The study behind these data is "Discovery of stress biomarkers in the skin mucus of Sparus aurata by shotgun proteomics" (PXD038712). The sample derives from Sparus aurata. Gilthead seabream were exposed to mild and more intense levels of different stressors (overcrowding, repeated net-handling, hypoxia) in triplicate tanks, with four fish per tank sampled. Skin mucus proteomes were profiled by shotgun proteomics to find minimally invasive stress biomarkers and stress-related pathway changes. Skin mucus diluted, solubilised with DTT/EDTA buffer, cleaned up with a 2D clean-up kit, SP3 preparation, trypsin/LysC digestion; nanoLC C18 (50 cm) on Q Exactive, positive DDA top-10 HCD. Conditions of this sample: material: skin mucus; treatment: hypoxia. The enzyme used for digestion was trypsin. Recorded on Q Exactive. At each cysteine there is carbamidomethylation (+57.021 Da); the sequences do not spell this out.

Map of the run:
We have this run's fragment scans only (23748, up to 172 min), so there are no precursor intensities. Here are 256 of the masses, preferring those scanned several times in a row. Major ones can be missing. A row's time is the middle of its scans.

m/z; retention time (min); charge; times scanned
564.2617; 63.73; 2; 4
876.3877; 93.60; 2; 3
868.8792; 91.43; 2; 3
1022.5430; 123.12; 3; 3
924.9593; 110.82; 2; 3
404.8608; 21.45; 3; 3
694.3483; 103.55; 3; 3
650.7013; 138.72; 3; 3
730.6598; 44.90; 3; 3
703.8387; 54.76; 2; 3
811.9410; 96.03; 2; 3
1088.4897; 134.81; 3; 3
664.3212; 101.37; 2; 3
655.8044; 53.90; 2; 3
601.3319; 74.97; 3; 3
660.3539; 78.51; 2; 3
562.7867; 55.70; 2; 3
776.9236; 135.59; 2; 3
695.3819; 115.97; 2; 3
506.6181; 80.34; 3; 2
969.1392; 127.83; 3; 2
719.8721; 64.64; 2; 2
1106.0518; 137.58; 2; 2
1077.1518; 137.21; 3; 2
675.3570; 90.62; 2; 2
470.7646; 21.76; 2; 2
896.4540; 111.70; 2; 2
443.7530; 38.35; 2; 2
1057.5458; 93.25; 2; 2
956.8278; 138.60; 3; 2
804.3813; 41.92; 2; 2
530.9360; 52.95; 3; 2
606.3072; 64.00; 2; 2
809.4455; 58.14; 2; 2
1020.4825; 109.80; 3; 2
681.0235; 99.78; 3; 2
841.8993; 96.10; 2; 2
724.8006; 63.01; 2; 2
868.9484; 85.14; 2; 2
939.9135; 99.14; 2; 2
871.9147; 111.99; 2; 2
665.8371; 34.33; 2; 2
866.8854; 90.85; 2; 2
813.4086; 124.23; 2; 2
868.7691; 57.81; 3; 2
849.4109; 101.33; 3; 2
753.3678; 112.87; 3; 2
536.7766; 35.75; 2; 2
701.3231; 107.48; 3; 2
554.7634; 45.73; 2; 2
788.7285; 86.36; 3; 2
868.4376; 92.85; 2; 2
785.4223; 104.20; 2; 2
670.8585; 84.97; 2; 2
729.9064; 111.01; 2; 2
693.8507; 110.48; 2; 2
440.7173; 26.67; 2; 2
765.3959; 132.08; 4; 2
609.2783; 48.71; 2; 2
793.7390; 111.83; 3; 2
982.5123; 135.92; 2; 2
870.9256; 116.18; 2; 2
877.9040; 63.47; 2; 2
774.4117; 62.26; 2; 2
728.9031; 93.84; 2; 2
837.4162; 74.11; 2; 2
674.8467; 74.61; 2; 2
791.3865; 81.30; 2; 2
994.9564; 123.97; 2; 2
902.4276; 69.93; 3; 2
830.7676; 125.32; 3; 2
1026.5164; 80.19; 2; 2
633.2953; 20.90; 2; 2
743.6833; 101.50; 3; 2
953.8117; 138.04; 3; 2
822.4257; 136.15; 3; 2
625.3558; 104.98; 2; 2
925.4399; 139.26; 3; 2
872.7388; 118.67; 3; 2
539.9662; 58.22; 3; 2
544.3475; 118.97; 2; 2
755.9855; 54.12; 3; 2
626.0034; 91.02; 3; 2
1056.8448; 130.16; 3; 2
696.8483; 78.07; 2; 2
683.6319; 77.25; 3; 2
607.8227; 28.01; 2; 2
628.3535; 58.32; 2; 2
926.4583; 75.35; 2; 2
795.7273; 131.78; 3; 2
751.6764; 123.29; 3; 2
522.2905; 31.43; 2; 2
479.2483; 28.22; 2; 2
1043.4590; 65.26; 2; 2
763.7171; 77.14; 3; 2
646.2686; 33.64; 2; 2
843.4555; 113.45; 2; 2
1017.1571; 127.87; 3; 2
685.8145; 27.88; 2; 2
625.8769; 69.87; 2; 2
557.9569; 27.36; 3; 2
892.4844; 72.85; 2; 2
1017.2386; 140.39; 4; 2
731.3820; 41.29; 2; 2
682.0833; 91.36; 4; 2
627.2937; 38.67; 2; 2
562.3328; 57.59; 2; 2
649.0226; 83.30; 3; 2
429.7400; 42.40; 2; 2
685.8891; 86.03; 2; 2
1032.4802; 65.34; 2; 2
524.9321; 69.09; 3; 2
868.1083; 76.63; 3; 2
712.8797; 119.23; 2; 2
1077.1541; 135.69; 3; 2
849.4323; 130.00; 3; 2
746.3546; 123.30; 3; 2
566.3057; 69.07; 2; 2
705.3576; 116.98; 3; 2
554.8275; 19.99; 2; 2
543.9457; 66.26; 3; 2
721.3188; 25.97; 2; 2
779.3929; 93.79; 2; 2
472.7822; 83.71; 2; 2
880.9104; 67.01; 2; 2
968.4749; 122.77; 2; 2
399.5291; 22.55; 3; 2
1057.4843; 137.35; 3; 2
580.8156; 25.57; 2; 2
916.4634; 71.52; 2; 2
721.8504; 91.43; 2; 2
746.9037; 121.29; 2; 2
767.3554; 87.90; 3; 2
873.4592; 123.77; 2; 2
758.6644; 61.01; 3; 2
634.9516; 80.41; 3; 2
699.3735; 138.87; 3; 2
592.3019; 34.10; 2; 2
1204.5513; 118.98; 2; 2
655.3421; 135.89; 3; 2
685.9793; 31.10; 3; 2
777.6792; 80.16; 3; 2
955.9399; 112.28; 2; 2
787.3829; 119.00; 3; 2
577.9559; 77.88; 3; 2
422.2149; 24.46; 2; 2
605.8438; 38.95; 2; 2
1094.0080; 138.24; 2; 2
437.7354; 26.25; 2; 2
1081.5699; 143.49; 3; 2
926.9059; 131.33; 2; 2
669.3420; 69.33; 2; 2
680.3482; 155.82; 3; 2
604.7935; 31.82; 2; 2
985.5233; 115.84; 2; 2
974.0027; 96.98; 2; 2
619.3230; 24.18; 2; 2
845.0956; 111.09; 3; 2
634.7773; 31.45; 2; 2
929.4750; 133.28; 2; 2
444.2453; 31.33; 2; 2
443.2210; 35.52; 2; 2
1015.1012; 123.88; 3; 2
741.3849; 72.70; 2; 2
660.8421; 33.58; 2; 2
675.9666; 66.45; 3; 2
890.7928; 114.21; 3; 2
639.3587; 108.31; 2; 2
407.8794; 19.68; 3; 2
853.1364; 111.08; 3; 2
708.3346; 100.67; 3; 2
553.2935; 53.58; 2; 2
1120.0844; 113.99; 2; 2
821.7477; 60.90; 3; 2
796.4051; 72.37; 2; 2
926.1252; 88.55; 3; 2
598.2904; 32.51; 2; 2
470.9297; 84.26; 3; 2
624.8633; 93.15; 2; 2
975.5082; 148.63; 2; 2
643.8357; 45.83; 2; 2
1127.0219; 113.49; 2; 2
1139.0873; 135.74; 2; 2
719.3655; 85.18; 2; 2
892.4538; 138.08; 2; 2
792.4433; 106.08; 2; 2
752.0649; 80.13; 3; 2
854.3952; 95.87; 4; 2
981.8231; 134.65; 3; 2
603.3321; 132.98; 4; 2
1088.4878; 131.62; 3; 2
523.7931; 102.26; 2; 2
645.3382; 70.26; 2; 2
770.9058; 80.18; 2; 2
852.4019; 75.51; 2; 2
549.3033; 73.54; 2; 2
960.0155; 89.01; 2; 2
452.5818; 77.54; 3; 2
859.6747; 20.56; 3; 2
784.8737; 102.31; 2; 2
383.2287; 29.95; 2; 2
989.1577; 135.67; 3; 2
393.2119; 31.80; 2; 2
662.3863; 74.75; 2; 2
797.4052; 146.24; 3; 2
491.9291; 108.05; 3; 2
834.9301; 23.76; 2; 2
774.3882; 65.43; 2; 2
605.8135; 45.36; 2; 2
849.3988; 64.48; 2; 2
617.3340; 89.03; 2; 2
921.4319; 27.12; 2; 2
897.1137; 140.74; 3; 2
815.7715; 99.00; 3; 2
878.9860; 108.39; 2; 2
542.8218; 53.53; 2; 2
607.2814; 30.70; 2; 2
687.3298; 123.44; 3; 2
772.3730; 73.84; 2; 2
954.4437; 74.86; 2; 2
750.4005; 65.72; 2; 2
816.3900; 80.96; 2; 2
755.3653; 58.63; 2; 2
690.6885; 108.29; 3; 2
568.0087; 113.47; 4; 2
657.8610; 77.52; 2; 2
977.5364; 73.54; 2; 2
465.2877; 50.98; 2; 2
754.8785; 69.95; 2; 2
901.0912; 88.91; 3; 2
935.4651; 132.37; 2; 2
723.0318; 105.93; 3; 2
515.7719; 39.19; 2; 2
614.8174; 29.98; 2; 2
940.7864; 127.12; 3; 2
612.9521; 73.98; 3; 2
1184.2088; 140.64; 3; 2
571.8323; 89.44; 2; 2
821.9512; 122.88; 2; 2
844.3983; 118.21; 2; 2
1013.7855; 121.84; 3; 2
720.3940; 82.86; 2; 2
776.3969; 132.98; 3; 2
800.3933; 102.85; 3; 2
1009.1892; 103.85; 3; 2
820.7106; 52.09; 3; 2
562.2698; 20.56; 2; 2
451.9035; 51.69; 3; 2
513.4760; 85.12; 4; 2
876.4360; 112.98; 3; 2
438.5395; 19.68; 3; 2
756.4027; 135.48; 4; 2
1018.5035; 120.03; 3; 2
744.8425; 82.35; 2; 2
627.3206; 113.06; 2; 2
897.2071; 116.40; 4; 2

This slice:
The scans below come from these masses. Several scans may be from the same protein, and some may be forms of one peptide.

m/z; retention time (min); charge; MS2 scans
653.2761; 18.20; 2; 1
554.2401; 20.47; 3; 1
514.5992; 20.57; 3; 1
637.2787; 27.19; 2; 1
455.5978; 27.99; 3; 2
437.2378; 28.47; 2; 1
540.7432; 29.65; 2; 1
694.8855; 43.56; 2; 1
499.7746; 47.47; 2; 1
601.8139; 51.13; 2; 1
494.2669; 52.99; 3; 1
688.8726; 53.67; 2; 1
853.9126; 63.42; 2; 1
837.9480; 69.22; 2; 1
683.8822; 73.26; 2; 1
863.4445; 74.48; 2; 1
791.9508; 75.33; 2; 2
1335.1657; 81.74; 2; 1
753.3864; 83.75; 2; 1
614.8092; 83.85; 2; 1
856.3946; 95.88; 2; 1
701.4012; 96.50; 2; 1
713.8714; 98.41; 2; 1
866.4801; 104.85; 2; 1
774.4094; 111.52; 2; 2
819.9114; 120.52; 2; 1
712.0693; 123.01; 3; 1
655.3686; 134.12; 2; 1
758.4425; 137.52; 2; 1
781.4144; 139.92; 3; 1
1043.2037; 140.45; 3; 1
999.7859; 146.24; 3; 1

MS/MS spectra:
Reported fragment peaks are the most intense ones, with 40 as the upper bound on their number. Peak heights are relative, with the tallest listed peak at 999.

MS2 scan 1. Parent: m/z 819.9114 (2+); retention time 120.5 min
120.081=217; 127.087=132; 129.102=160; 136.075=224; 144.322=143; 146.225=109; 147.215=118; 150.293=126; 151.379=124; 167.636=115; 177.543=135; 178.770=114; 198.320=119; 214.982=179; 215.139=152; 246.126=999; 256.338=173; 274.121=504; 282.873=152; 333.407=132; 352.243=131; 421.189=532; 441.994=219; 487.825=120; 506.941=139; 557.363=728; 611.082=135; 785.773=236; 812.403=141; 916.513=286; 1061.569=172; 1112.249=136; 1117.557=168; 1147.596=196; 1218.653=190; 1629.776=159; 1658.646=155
Identified fragments: 557.363 y5, 916.513 y8 +PFD, 1147.596 y11 +SGS, 274.121 b2 +CL, 421.189 b3 +F, 129.102 y1-H2O, 246.126 a2, 215.139 internal TL, 120.081 immonium F
Peptide call: CLFASGSPFDPVTLK
ID confidence: 0.90
From: Malic enzyme (ME2, A0A671UBY2)

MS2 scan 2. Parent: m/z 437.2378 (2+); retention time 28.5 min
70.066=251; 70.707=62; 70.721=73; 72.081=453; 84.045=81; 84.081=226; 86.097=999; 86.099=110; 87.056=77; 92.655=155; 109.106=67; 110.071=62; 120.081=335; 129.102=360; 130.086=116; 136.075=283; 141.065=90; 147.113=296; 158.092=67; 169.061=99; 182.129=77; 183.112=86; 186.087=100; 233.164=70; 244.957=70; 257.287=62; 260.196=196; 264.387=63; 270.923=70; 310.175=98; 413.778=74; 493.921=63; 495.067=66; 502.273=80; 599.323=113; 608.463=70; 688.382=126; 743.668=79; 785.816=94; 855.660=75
Identified fragments: 147.113 y1 +K, 260.196 y2 +L, 688.382 y6, 186.087 b2 +AN, 129.102 y1-H2O, 130.086 y1-NH3, 169.061 b2-NH3, 158.092 a2, 84.045 immonium E-H2O, 84.081 immonium K-NH3, 86.097 immonium L/I, 87.056 immonium N
Peptide call: ANGELELK
ID confidence: 0.90
From: Keratin, type I cytoskeletal 13-like (LOC115575999, A0A671WD04) (or a close relative)

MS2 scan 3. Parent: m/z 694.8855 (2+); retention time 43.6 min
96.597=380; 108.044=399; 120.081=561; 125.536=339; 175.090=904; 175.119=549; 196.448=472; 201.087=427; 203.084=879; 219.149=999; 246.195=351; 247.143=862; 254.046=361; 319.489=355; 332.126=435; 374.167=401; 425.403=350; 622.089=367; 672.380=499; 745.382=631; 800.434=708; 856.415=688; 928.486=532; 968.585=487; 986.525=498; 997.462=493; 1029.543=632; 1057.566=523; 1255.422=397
Identified fragments: 175.119 y1 +R, 672.380 y5, 800.434 y6 +Q, 928.486 y7 +Q, 1029.543 y8 +T, 247.143 b2 +VF, 219.149 a2, 120.081 immonium F
Peptide call: VFITQQQQIQR
ID confidence: 0.99
From: Envoplakin-like (LOC115575925, A0A671TZM8)

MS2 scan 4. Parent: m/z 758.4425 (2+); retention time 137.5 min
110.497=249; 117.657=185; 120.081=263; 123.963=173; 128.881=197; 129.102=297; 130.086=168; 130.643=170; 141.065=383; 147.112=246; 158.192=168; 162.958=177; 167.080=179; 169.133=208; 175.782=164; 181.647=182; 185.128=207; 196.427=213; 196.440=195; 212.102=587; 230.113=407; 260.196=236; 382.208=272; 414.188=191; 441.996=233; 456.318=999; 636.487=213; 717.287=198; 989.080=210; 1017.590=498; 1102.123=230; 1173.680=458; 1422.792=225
Identified fragments: 147.112 y1 +K, 260.196 y2 +L, 456.318 y4 +PV, 1017.590 y9, 1173.680 y11 +GV, 230.113 b3 +GTA, 129.102 y1-H2O, 130.086 y1-NH3, 141.065 b2-H2O, 212.102 b3-H2O, 382.208 b5-H2O, 185.128 internal AL, 120.081 immonium F
Peptide call: GTALGVAEFLTPVLK
ID confidence: 0.90
From: Ubiquitin-like-conjugating enzyme ATG3 (ATG3, A0A671TY98)

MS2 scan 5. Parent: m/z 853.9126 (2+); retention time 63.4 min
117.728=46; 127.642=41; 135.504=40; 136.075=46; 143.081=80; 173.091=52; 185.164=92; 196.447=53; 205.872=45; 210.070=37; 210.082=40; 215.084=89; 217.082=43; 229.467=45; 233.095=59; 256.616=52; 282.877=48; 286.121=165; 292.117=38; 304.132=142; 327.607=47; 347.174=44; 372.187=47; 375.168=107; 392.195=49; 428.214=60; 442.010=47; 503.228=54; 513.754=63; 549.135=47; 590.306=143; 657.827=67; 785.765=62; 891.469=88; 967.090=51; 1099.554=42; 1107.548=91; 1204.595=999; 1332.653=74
Identified fragments: 590.306 y5, 891.469 y8 +TTV, 1107.548 y10 +SE, 1204.595 y11 +P, 1332.653 y12 +Q, 233.095 b2 +MT, 304.132 b3 +A, 375.168 b4 +A, 503.228 b5 +Q, 657.827 y12-H2O^2, 215.084 b2-H2O, 286.121 b3-H2O, 347.174 a4, 143.081 internal AA, 173.091 internal TA, 217.082 internal SE, 372.187 internal TAAQ
Peptide call: MTAAQPSETTVGNMIR
ID confidence: 0.90
From: Translation initiation factor eIF2B subunit beta (EIF2B2, A0A671UZA7)

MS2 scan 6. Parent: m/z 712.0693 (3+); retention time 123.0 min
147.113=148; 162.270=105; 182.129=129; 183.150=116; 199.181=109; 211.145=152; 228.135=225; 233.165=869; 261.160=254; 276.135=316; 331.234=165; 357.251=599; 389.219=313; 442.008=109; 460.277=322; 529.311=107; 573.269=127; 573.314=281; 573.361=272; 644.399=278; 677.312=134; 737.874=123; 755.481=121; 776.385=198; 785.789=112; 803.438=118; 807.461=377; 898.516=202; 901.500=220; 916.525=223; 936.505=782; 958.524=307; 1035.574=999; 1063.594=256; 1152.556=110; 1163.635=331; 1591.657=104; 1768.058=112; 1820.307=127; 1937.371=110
Identified fragments: 147.113 y1 +K, 357.251 y3 +PL, 901.500 y9, 958.524 y10 +G, 916.525 b8, 1063.594 b9 +F, 898.516 b8-H2O
Peptide call: VFRLPTTTFIGGSESALPLK
ID confidence: 0.90
From: 2-oxoglutarate dehydrogenase complex component E1 (OGDH, A0A671TLU4)

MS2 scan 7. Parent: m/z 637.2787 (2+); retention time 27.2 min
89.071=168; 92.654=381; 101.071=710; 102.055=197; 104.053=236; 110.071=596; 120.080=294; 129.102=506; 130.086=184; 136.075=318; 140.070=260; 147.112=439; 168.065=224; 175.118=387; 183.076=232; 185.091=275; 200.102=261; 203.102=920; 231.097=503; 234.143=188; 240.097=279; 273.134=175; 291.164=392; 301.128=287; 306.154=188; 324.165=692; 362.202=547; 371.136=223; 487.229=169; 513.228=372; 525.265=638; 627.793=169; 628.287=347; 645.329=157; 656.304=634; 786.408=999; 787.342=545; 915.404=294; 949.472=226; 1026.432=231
Identified fragments: 147.112 y1 +K, 234.143 y2 +S, 291.164 y3 +G, 362.202 y4 +A, 525.265 y5 +Y, 656.304 y6 +M, 787.342 y7 +M, 915.404 y8 +Q, 231.097 b2 +TE, 129.102 y1-H2O, 130.086 y1-NH3, 1026.432 y9-NH3, 513.228 y9-H2O^2, 203.102 a2, 101.071 immonium Q, 102.055 immonium E, 104.053 immonium M, 136.075 immonium Y
Peptide call: TEQQMMYAGSK
ID confidence: 0.99
From: Glia maturation factor (gmfg, A0A671UPP9)

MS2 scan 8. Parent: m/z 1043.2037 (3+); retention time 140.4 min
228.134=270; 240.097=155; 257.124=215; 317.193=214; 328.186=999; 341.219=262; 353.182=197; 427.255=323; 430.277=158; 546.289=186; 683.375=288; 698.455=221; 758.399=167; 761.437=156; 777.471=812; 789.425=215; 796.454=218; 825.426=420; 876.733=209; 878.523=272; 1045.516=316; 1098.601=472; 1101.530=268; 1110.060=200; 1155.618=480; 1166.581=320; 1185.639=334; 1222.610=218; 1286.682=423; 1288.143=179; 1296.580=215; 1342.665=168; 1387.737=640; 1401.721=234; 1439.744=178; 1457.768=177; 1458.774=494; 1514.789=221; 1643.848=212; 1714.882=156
Identified fragments: 317.193 y3 +AAR, 430.277 y4 +L, 777.471 y7 +PLH, 878.523 y8 +T, 1098.601 y10 +GY, 1185.639 y11 +S, 1286.682 y12 +T, 1387.737 y13 +T, 1458.774 y14 +A, 1643.848 y16 +NA, 1714.882 y17 +A, 1045.516 y21^2, 1222.610 y24^2 +LLQ, 328.186 b3 +VDI, 427.255 b4 +V, 683.375 b6 +QQ, 796.454 b7 +L, 228.134 internal VQ, 257.124 internal QQ, 341.219 internal IVQ
Peptide call: VDIVQQLLQCGASANAATTSGYTPLHLAAR picked at isotope +1
ID confidence: 0.95
From: Ankyrin 3 (ANK3, A0A671Z128)

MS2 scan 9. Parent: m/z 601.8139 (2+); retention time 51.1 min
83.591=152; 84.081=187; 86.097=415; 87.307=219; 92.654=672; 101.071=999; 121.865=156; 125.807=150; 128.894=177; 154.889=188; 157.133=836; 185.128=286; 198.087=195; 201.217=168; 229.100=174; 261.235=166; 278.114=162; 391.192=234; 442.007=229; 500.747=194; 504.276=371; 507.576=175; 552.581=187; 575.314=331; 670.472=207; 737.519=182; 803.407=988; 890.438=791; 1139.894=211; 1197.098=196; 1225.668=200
Identified fragments: 391.192 y3 +ESR, 504.276 y4 +I, 575.314 y5 +A, 803.407 y7 +PM, 890.438 y8 +S, 185.128 b2 +AL, 500.747 y9-H2O^2, 157.133 a2, 229.100 internal PM, 86.097 immonium L/I, 101.071 immonium Q
Peptide call: ALQSPMAIESR
ID confidence: 0.99
From: Pre-mRNA-processing factor 39 (PRPF39, A0A671YNW2)

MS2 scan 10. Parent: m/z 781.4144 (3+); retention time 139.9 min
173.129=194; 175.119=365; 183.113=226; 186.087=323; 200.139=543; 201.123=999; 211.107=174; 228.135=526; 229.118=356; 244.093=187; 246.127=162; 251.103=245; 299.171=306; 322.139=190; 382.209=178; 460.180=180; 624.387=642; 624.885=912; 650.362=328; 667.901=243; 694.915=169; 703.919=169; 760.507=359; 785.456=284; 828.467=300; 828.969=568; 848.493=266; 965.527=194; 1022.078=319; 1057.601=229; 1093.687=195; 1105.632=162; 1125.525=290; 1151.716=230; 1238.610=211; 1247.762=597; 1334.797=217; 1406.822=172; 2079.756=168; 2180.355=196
Identified fragments: 175.119 y1 +R, 760.507 y6, 1093.687 y9 +PHV, 1247.762 y11 +PG, 624.387 y11^2, 1334.797 y12 +S, 667.901 y12^2, 828.467 y15^2 +SYA, 229.118 b2 +DL, 211.107 b2-H2O, 201.123 a2, 299.171 internal LGQ, 322.139 internal SYA, 624.885 y11^2 13C, 828.969 y15^2 13C
Peptide call: DLGQCISYASPGPHVFLVIIR
ID confidence: 0.90
From: GTPase IMAP family member 7-like (LOC115591705, A0A671V9X4)

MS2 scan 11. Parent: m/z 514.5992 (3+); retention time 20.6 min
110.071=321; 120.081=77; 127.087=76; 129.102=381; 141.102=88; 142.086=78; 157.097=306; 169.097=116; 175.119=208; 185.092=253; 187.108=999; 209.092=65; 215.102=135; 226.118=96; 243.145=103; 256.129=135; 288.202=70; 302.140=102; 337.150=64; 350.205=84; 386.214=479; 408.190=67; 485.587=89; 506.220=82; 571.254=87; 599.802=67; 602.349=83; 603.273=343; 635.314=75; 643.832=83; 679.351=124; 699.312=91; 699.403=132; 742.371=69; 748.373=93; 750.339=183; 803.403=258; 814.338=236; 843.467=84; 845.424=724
Identified fragments: 175.119 y1 +R, 386.214 y4 +PGG, 748.373 y7 +SFQ, 845.424 y8 +P, 643.832 y12^2, 679.351 y13^2 +A, 485.587 y14^3 +P, 185.092 b2 +SP, 256.129 b3 +A, 599.802 y11-NH3^2, 635.314 y12-NH3^2, 157.097 a2, 120.081 immonium F
Peptide call: SPAAQNKPSFQPGGR
ID confidence: 0.90
From: PDZ and LIM domain 5b (PDLIM5, A0A671XU18)
Likely interfering peptide: DVDGAYM[+15.9949]NK (2+), giving 215.102 b2, 408.190 y3, 571.254 y4, 699.312 y6, 814.338 y7

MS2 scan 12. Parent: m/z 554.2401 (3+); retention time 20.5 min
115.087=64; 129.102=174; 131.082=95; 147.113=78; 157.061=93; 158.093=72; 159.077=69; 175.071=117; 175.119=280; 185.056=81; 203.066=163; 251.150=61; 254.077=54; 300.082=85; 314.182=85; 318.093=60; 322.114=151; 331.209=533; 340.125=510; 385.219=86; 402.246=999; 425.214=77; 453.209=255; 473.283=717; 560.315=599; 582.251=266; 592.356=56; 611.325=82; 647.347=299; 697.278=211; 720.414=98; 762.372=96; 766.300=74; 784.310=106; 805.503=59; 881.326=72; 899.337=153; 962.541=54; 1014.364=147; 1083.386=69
Identified fragments: 175.119 y1 +R, 331.209 y3 +GV, 402.246 y4 +A, 473.283 y5 +A, 560.315 y6 +S, 647.347 y7 +S, 762.372 y8 +D, 203.066 b2 +SD, 340.125 b3 +H, 453.209 b4 +I, 582.251 b5 +E, 697.278 b6 +D, 784.310 b7 +S, 899.337 b8 +D, 1014.364 b9 +D, 158.093 y1-NH3, 314.182 y3-NH3, 385.219 y4-NH3, 185.056 b2-H2O, 322.114 b3-H2O, 766.300 b7-H2O, 881.326 b8-H2O, 1083.386 b10-H2O, 175.071 a2, 425.214 a4, 131.082 internal SA-CO, 159.077 internal SA, 251.150 internal HI, 300.082 internal DSD-H2O, 318.093 internal DSD
Peptide call: SDHIEDSDDSSAAGVR
ID confidence: 0.75

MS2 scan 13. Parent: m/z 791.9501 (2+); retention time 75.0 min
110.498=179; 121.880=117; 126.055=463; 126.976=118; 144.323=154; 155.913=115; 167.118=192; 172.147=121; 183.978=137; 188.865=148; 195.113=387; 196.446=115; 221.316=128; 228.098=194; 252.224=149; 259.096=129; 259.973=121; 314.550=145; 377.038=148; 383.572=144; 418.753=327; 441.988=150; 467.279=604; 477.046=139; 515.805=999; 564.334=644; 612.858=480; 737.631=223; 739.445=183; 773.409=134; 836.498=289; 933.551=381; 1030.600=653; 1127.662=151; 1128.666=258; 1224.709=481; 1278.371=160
Identified fragments: 739.445 y7, 836.498 y8 +P, 418.753 y8^2, 933.551 y9 +P, 467.279 y9^2, 1030.600 y10 +P, 515.805 y10^2, 1127.662 y11 +P, 564.334 y11^2, 1224.709 y12 +P, 612.858 y12^2, 228.098 b3-H2O, 167.118 internal PP-CO, 195.113 internal PP
Peptide call: SSAIPPPPPPPSALVR
ID confidence: 0.90
From: a variant or close relative of RNA binding motif protein 4.3 (LOC115589474, A0A671XUQ8)

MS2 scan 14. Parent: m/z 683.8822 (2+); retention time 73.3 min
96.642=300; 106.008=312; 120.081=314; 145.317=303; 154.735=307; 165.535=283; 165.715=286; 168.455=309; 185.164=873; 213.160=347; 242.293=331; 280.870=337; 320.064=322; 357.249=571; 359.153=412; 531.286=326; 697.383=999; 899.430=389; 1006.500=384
Identified fragments: 357.249 y3 +PLK, 697.383 y6 +PEN, 213.160 b2 +VI, 185.164 a2, 359.153 internal SDGV
Peptide call: VISDGVVPENPLK
ID confidence: 0.90
From: Signal transducer and activator of transcription (LOC115587839, A0A671V6R4)

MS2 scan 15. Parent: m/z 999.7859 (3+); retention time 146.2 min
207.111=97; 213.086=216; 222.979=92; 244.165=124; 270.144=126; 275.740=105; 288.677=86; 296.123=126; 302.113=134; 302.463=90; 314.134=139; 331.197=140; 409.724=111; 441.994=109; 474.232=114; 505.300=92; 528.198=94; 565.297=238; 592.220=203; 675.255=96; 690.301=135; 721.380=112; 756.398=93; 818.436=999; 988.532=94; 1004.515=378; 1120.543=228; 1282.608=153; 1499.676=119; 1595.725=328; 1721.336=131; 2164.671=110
Identified fragments: 244.165 y2 +PK, 331.197 y3 +S, 565.297 y5 +SF, 721.380 y7 +GV, 818.436 y8 +P, 409.724 y8^2, 1004.515 y9 +W, 1282.608 y11 +YD, 1595.725 y14 +PDT, 474.232 b4, 690.301 b6 +DT, 1499.676 b13, 270.144 b3-H2O, 213.086 internal PD, 296.123 internal PDT-H2O, 302.113 internal WD, 314.134 internal PDT, 592.220 internal PDTYD
Peptide call: STVWDTSYDSFLPDTYDWPGVSFSPK
ID confidence: 0.90
From: Malic enzyme (ME2, A0A671UBY2)

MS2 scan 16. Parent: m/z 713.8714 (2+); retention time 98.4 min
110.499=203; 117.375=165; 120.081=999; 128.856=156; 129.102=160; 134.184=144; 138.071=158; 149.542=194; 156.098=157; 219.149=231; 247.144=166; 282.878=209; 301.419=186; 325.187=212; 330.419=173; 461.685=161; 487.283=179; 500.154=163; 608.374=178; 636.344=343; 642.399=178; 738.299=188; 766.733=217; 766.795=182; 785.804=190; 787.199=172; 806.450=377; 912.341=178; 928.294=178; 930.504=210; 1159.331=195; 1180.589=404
Identified fragments: 636.344 y5, 806.450 y7 +GL, 1180.589 y11, 247.144 b2 +VF, 219.149 a2, 120.081 immonium F
Peptide call: VFSSAEGLVQSFR
ID confidence: 0.90
From: Ubiquitin-protein ligase E3A (UBE3A, A0A671UCN4)

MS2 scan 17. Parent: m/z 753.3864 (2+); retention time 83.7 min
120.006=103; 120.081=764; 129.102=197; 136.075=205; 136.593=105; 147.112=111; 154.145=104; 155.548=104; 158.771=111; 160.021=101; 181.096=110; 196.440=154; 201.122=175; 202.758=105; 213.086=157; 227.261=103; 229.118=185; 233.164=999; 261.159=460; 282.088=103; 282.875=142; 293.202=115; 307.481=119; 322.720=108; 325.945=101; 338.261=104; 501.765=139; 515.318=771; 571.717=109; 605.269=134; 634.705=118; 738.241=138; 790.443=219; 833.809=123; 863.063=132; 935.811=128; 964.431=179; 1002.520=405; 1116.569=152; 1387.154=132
Identified fragments: 147.112 y1 +K, 515.318 y5, 790.443 y7 +FQ, 1002.520 y9 +PD, 501.765 y9^2, 1116.569 y10 +N, 261.159 b2 +FL, 129.102 y1-H2O, 201.122 y2-NH3, 233.164 a2, 213.086 internal PD, 120.081 immonium F
Peptide call: FLENPDFQPSIAK
ID confidence: 0.99
From: Serine/threonine protein phosphatase 2A regulatory subunit (PPP2R5A, A0A671VE42)

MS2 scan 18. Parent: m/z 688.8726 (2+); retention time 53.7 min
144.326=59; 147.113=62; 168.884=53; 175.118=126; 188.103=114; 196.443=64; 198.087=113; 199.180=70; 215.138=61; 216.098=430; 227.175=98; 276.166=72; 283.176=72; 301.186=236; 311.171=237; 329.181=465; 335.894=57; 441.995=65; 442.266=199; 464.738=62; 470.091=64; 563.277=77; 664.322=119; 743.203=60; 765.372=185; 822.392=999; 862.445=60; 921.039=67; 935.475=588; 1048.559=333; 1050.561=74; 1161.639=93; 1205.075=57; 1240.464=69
Identified fragments: 175.118 y1 +R, 276.166 y2 +T, 563.277 y5 +GTE, 664.322 y6 +T, 765.372 y7 +T, 822.392 y8 +G, 935.475 y9 +I, 1048.559 y10 +L, 1161.639 y11 +L, 216.098 b2 +NT, 329.181 b3 +L, 442.266 b4 +L, 198.087 b2-H2O, 311.171 b3-H2O, 188.103 a2, 301.186 a3, 199.180 internal LL-CO, 215.138 internal TL, 227.175 internal LL
Peptide call: NTLLIGTTGTETR
ID confidence: 0.99
From: DNA-damage inducible protein 2 (DDI2, A0A671WG76)

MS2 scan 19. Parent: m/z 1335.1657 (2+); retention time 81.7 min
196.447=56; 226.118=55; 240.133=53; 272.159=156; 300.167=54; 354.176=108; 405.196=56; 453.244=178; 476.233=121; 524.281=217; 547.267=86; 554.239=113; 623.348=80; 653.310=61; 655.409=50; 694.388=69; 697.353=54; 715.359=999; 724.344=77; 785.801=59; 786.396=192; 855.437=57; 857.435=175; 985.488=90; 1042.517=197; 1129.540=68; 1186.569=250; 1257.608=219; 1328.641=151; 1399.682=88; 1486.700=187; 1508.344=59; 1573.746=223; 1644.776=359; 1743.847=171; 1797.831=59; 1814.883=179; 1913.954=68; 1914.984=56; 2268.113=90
Identified fragments: 405.196 y3 +EEK, 715.359 y6 +NVP, 272.159 b3 +IAS, 697.353 y6-H2O
Peptide call: IASPKVCGYVHAEAKDLDNVPEEK
ID confidence: 0.60
From: ADAM metallopeptidase domain 17a (ADAM17, A0A671YQQ6), if the peptide is right

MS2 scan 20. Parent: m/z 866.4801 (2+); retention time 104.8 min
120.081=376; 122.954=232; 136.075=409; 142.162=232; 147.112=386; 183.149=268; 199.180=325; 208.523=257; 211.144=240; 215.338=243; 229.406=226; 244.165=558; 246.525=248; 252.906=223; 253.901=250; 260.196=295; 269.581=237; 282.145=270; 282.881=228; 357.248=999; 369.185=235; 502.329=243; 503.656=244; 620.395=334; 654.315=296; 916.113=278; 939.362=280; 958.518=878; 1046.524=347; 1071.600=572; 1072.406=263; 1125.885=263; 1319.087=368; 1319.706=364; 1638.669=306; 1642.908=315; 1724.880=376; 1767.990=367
Against scan 6, this peptide measures about 402.24 Da lighter. Shared peaks include that scan's y1, y3 and y10.
Identified fragments: 147.112 y1 +K, 260.196 y2 +L, 357.248 y3 +P, 958.518 y10, 1071.600 y11 +I, 1319.706 y13 +TF, 211.144 b2 +LP, 183.149 a2, 120.081 immonium F
Peptide call: LPTTTFIGGSESALPLK
ID confidence: 0.90
From: 2-oxoglutarate dehydrogenase complex component E1 (OGDH, A0A671TLU4)

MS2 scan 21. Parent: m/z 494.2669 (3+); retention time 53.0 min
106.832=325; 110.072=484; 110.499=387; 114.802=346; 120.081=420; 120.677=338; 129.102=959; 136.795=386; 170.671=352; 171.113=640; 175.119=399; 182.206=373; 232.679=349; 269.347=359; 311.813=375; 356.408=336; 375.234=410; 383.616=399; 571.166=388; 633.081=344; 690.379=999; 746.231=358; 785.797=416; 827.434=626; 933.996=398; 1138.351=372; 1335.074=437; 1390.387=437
Identified fragments: 175.119 y1 +R, 375.234 y3 +SL, 690.379 y6 +ISD, 827.434 y7 +H, 171.113 b2 +LG, 110.072 immonium H
Peptide call: LGVAGAGQHISDSLR
ID confidence: 0.90
From: Aldo-keto reductase family 1 member B7-like (LOC115585596, A0A671VUF3)

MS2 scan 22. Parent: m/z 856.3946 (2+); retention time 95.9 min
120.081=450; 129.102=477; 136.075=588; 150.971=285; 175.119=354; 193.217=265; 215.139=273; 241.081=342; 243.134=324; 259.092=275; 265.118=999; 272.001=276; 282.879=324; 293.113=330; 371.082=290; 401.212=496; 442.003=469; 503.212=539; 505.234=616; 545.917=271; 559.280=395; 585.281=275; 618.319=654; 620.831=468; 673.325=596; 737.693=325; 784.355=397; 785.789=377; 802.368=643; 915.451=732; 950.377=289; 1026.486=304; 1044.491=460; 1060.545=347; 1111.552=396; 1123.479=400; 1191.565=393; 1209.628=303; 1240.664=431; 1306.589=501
Identified fragments: 175.119 y1 +R, 401.212 y3 +PE, 559.280 y5 +GT, 673.325 y6 +N, 802.368 y7 +E, 915.451 y8 +I, 1044.491 y9 +E, 1191.565 y10 +F, 1306.589 y11 +D, 293.113 b2 +EY, 784.355 y7-H2O, 1026.486 y9-H2O, 503.212 b4-H2O, 265.118 a2, 215.139 internal EI-CO, 243.134 internal EI, 120.081 immonium F, 136.075 immonium Y
Peptide call: EYLDFEIENGTPER
ID confidence: 0.99
From: Pre-mRNA-processing factor 39 (PRPF39, A0A671YNW2)

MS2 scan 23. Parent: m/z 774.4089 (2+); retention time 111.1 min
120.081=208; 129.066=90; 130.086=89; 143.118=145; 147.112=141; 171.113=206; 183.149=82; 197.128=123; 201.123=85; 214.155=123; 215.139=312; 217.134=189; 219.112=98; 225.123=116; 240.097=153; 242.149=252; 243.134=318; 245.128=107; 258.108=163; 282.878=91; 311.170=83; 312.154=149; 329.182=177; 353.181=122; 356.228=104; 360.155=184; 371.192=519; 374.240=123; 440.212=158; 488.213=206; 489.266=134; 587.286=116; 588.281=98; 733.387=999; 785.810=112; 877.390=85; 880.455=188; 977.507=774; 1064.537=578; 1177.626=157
Identified fragments: 147.112 y1 +K, 374.240 y3 +QV, 489.266 y4 +D, 733.387 y6 +PF, 880.455 y7 +F, 977.507 y8 +P, 1064.537 y9 +S, 1177.626 y10 +L, 243.134 b2 +IE, 371.192 b3 +Q, 130.086 y1-NH3, 356.228 y3-H2O, 225.123 b2-H2O, 353.181 b3-H2O, 215.139 a2, 201.123 internal LS, 214.155 internal QL-CO, 217.134 internal PF-CO, 240.097 internal EQ-H2O, 242.149 internal QL, 245.128 internal PF, 258.108 internal EQ, 311.170 internal QLS-H2O, 329.182 internal QLS, 360.155 internal PFD, 488.213 internal PFDQ, 120.081 immonium F
Peptide call: IEQLSPFPFDQVK
ID confidence: 0.99
From: 2-oxoglutarate dehydrogenase complex component E1 (OGDH, A0A671TLU4)

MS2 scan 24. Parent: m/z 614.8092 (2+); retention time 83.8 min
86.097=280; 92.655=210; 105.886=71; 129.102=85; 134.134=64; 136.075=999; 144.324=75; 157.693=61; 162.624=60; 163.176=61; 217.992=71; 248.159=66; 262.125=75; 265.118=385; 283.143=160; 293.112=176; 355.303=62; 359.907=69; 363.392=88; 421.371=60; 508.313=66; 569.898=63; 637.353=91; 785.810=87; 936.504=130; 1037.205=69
Identified fragments: 248.159 y2 +TK, 508.313 y4 +FI, 637.353 y5 +E, 936.504 y8 +ADI, 293.112 b2 +YE, 129.102 y1-H2O, 265.118 a2, 86.097 immonium L/I, 136.075 immonium Y
Peptide call: YEADIEFITK
ID confidence: 0.90
From: Nuclear GTPase SLIP-GC-like (LOC115575308, A0A671Y207)

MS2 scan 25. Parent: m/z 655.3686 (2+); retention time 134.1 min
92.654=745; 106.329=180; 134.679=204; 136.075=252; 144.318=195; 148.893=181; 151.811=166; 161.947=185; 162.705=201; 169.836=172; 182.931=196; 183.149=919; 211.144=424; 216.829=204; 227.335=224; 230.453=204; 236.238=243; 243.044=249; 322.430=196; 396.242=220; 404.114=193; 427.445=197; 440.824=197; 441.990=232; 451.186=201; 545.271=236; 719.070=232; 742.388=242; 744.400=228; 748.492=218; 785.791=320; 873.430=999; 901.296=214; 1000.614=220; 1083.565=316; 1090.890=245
Identified fragments: 742.388 y6, 873.430 y7 +M, 1083.565 y9 +PI, 136.075 immonium Y
Peptide call: ILPIMFGSLYR
ID confidence: 0.90
From: Serine/threonine protein phosphatase 2A regulatory subunit (PPP2R5A, A0A671VE42)

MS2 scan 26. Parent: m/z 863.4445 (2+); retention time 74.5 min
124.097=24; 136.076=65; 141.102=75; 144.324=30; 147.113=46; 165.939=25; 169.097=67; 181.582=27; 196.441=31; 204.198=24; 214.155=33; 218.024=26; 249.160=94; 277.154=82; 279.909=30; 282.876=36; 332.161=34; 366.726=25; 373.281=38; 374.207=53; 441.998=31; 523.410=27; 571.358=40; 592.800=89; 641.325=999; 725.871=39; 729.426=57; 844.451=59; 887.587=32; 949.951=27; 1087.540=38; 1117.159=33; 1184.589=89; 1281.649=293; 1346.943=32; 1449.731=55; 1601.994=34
Identified fragments: 571.358 y5, 729.426 y7 +AS, 844.451 y8 +D, 1087.540 y10 +NE, 1184.589 y11 +P, 592.800 y11^2, 1281.649 y12 +P, 641.325 y12^2, 1449.731 y14 +PA, 277.154 b2 +IY, 374.207 b3 +P, 249.160 a2, 141.102 internal PA-CO, 169.097 internal PA, 332.161 internal YPA, 136.076 immonium Y
Peptide call: IYPAPPNEDASPVSLR
ID confidence: 0.99
From: Transketolase (TKT, A0A671VZ43)

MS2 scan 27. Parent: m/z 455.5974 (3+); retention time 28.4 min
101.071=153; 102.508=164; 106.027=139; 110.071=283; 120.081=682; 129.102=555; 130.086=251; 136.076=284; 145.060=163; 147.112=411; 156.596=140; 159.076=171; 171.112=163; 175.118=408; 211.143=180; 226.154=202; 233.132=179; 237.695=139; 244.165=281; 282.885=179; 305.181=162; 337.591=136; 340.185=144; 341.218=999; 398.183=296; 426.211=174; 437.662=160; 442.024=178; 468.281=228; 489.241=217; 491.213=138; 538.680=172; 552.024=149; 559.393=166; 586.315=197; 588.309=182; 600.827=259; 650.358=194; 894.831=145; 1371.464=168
Identified fragments: 147.112 y1 +K, 244.165 y2 +P, 341.218 y3 +P, 171.112 y3^2, 226.154 b2 +KP, 468.281 b4 +LE, 129.102 y1-H2O, 130.086 y1-NH3, 340.185 internal PLE
Peptide call: KPLEPTASSLPPK
ID confidence: 0.90
From: Envoplakin-like (LOC115575925, A0A671TZM8)

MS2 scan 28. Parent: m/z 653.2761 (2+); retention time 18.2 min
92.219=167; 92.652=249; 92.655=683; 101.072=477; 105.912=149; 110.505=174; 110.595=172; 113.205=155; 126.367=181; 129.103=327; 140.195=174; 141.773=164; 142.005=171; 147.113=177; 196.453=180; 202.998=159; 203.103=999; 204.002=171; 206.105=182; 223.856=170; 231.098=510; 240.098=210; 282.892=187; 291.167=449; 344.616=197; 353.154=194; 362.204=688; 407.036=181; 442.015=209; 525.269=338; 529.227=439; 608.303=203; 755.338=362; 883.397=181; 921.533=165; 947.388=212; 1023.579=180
Compared with scan 7, the neutral mass is about 31.99 Da heavier. Shared peaks include scan 7's b2, y1, y3, y4 and y5.
Identified fragments: 147.113 y1 +K, 291.167 y3 +GS, 362.204 y4 +A, 525.269 y5 +Y, 231.098 b2 +TE, 129.103 y1-H2O, 608.303 y6-CH4SO, 755.338 y7-CH4SO, 883.397 y8-CH4SO, 529.227 y9-H2O^2, 203.103 a2, 101.072 immonium Q
Peptide call: TEQQM[+15.9949]M[+15.9949]YAGSK
ID confidence: 0.99
From: Glia maturation factor (gmfg, A0A671UPP9)

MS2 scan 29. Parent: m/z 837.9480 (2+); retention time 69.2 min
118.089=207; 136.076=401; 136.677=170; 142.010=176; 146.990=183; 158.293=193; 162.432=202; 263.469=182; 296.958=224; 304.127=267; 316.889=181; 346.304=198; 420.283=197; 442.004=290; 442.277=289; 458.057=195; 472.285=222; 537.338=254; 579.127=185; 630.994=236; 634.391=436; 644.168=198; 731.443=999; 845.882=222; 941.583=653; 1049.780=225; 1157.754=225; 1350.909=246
Identified fragments: 537.338 y5, 634.391 y6 +P, 731.443 y7 +P, 941.583 y9 +PL, 304.127 b3-H2O, 136.076 immonium Y
Peptide call: ASYNPSNPLPPPPVPK
ID confidence: 0.90
From: phosphoinositide 5-phosphatase (OCRL, A0A671WFF7)

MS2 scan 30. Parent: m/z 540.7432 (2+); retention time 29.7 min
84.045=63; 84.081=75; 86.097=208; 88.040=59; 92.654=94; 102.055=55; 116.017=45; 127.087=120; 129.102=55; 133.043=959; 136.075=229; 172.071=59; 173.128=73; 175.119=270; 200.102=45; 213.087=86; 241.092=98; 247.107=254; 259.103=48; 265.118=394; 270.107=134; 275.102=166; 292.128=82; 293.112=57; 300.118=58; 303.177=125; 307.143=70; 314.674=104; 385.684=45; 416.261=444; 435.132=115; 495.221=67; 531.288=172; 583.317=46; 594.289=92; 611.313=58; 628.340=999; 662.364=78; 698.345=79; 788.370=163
Identified fragments: 175.119 y1 +R, 303.177 y2 +Q, 416.261 y3 +I, 531.288 y4 +D, 628.340 y5 +P, 314.674 y5^2, 788.370 y6 +C, 293.112 b2 +EY, 611.313 y5-NH3, 385.684 y6-H2O^2, 275.102 b2-H2O, 435.132 b3-H2O, 102.055 a1, 265.118 a2, 213.087 internal PD, 84.045 immonium E-H2O, 86.097 immonium L/I, 88.040 immonium D, 133.043 immonium C(cam), 136.075 immonium Y
Peptide call: EYCPDIQR
ID confidence: 0.99
From: Envoplakin-like (LOC115575925, A0A671TZM8)

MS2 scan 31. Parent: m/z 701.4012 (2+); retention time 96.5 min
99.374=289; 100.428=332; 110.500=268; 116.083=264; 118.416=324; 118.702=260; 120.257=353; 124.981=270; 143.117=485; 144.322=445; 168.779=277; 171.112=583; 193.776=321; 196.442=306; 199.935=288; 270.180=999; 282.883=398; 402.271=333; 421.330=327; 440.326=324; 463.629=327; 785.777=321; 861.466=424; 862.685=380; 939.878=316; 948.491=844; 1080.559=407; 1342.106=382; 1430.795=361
Identified fragments: 402.271 y4, 861.466 y9, 948.491 y10 +S, 171.112 b2 +GL, 270.180 b3 +V, 143.117 a2
Peptide call: GLVAISSDVSALAAK
ID confidence: 0.90
From: Acetyltransferase component of pyruvate dehydrogenase complex (DLAT, A0A671VAA6)

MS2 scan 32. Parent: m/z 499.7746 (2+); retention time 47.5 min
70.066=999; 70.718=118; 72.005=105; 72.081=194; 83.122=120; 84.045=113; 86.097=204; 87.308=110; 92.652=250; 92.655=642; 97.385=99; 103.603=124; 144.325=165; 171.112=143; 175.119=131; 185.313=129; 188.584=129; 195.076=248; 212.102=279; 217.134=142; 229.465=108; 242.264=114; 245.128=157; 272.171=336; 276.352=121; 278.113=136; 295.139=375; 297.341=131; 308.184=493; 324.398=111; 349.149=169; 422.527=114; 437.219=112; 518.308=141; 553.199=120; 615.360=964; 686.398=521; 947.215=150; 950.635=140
Identified fragments: 175.119 y1 +R, 272.171 y2 +P, 518.308 y4 +FV, 615.360 y5 +P, 308.184 y5^2, 686.398 y6 +A, 212.102 b2 +NP, 195.076 b2-NH3, 295.139 b3-H2O, 217.134 internal PF-CO, 245.128 internal PF, 70.066 immonium P, 72.081 immonium V
Peptide call: NPTAPFVPR
ID confidence: 0.99
From: Alpha-1,4 glucan phosphorylase (PYGL, A0A671WEA0)

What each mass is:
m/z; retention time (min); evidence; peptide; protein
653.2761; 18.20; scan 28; TEQQM[+15.9949]M[+15.9949]YAGSK; gmfg
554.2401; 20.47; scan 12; SDHIEDSDDSSAAGVR (uncertain); -
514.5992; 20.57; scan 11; SPAAQNKPSFQPGGR; PDLIM5
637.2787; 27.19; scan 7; TEQQMMYAGSK; gmfg
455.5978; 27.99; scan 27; KPLEPTASSLPPK; Envoplakin-like (A0A671TZM8)
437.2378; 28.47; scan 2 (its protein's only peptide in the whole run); ANGELELK; Keratin, type I cytoskeletal 13-like (A0A671WD04) (or a close relative) (rests on one peptide)
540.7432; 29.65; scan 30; EYCPDIQR; Envoplakin-like (A0A671TZM8)
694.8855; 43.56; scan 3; VFITQQQQIQR; Envoplakin-like (A0A671TZM8)
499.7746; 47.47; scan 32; NPTAPFVPR; PYGL
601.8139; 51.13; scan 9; ALQSPMAIESR; PRPF39
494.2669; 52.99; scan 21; LGVAGAGQHISDSLR; Aldo-keto reductase family 1 member B7-like (A0A671VUF3)
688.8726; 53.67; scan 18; NTLLIGTTGTETR; DDI2
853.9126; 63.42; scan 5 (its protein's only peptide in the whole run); MTAAQPSETTVGNMIR; EIF2B2 (rests on one peptide)
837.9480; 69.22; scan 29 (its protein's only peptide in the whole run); ASYNPSNPLPPPPVPK; OCRL (rests on one peptide)
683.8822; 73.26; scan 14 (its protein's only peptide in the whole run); VISDGVVPENPLK; Signal transducer and activator of transcription (A0A671V6R4) (rests on one peptide)
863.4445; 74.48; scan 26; IYPAPPNEDASPVSLR; TKT
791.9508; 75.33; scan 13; SSAIPPPPPPPSALVR; a variant or close relative of RNA binding motif protein 4.3 (A0A671XUQ8)
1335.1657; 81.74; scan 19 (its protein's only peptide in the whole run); IASPKVCGYVHAEAKDLDNVPEEK (uncertain); ADAM17, if the peptide is right (rests on one peptide)
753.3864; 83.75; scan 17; FLENPDFQPSIAK; PPP2R5A
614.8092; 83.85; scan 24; YEADIEFITK; Nuclear GTPase SLIP-GC-like (A0A671Y207)
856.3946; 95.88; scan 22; EYLDFEIENGTPER; PRPF39
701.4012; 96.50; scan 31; GLVAISSDVSALAAK; DLAT
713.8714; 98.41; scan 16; VFSSAEGLVQSFR; UBE3A
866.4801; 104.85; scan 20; LPTTTFIGGSESALPLK; OGDH
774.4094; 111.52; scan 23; IEQLSPFPFDQVK; OGDH
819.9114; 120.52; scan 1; CLFASGSPFDPVTLK; ME2
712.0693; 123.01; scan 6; VFRLPTTTFIGGSESALPLK; OGDH
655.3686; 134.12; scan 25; ILPIMFGSLYR; PPP2R5A
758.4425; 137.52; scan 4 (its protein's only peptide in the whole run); GTALGVAEFLTPVLK; ATG3 (rests on one peptide)
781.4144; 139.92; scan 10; DLGQCISYASPGPHVFLVIIR; GTPase IMAP family member 7-like (A0A671V9X4)
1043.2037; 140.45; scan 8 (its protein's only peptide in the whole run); VDIVQQLLQCGASANAATTSGYTPLHLAAR picked at isotope +1; ANK3 (rests on one peptide)
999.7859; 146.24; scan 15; STVWDTSYDSFLPDTYDWPGVSFSPK; ME2

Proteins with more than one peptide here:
- Scans 1 and 15: 2 peptides of Malic enzyme (ME2, A0A671UBY2). These scans cover residues 443-457 and 557-582 of its 584 residues.
- Scans 3, 27 and 30: 3 peptides of Envoplakin-like (LOC115575925, A0A671TZM8). These scans cover residues 271-283, 386-393 and 579-589 of its 1709 residues.
- Scans 6, 20 and 23: 3 peptides of 2-oxoglutarate dehydrogenase complex component E1 (OGDH, A0A671TLU4). These scans cover residues 180-199 and 925-937 of its 1018 residues.
- Scans 9 and 22: 2 peptides of Pre-mRNA-processing factor 39 (PRPF39, A0A671YNW2). These scans cover residues 472-485 and 670-680 of its 795 residues.
- Scans 17 and 25: 2 peptides of Serine/threonine protein phosphatase 2A regulatory subunit (PPP2R5A, A0A671VE42). These scans cover residues 158-170 and 380-390 of its 521 residues.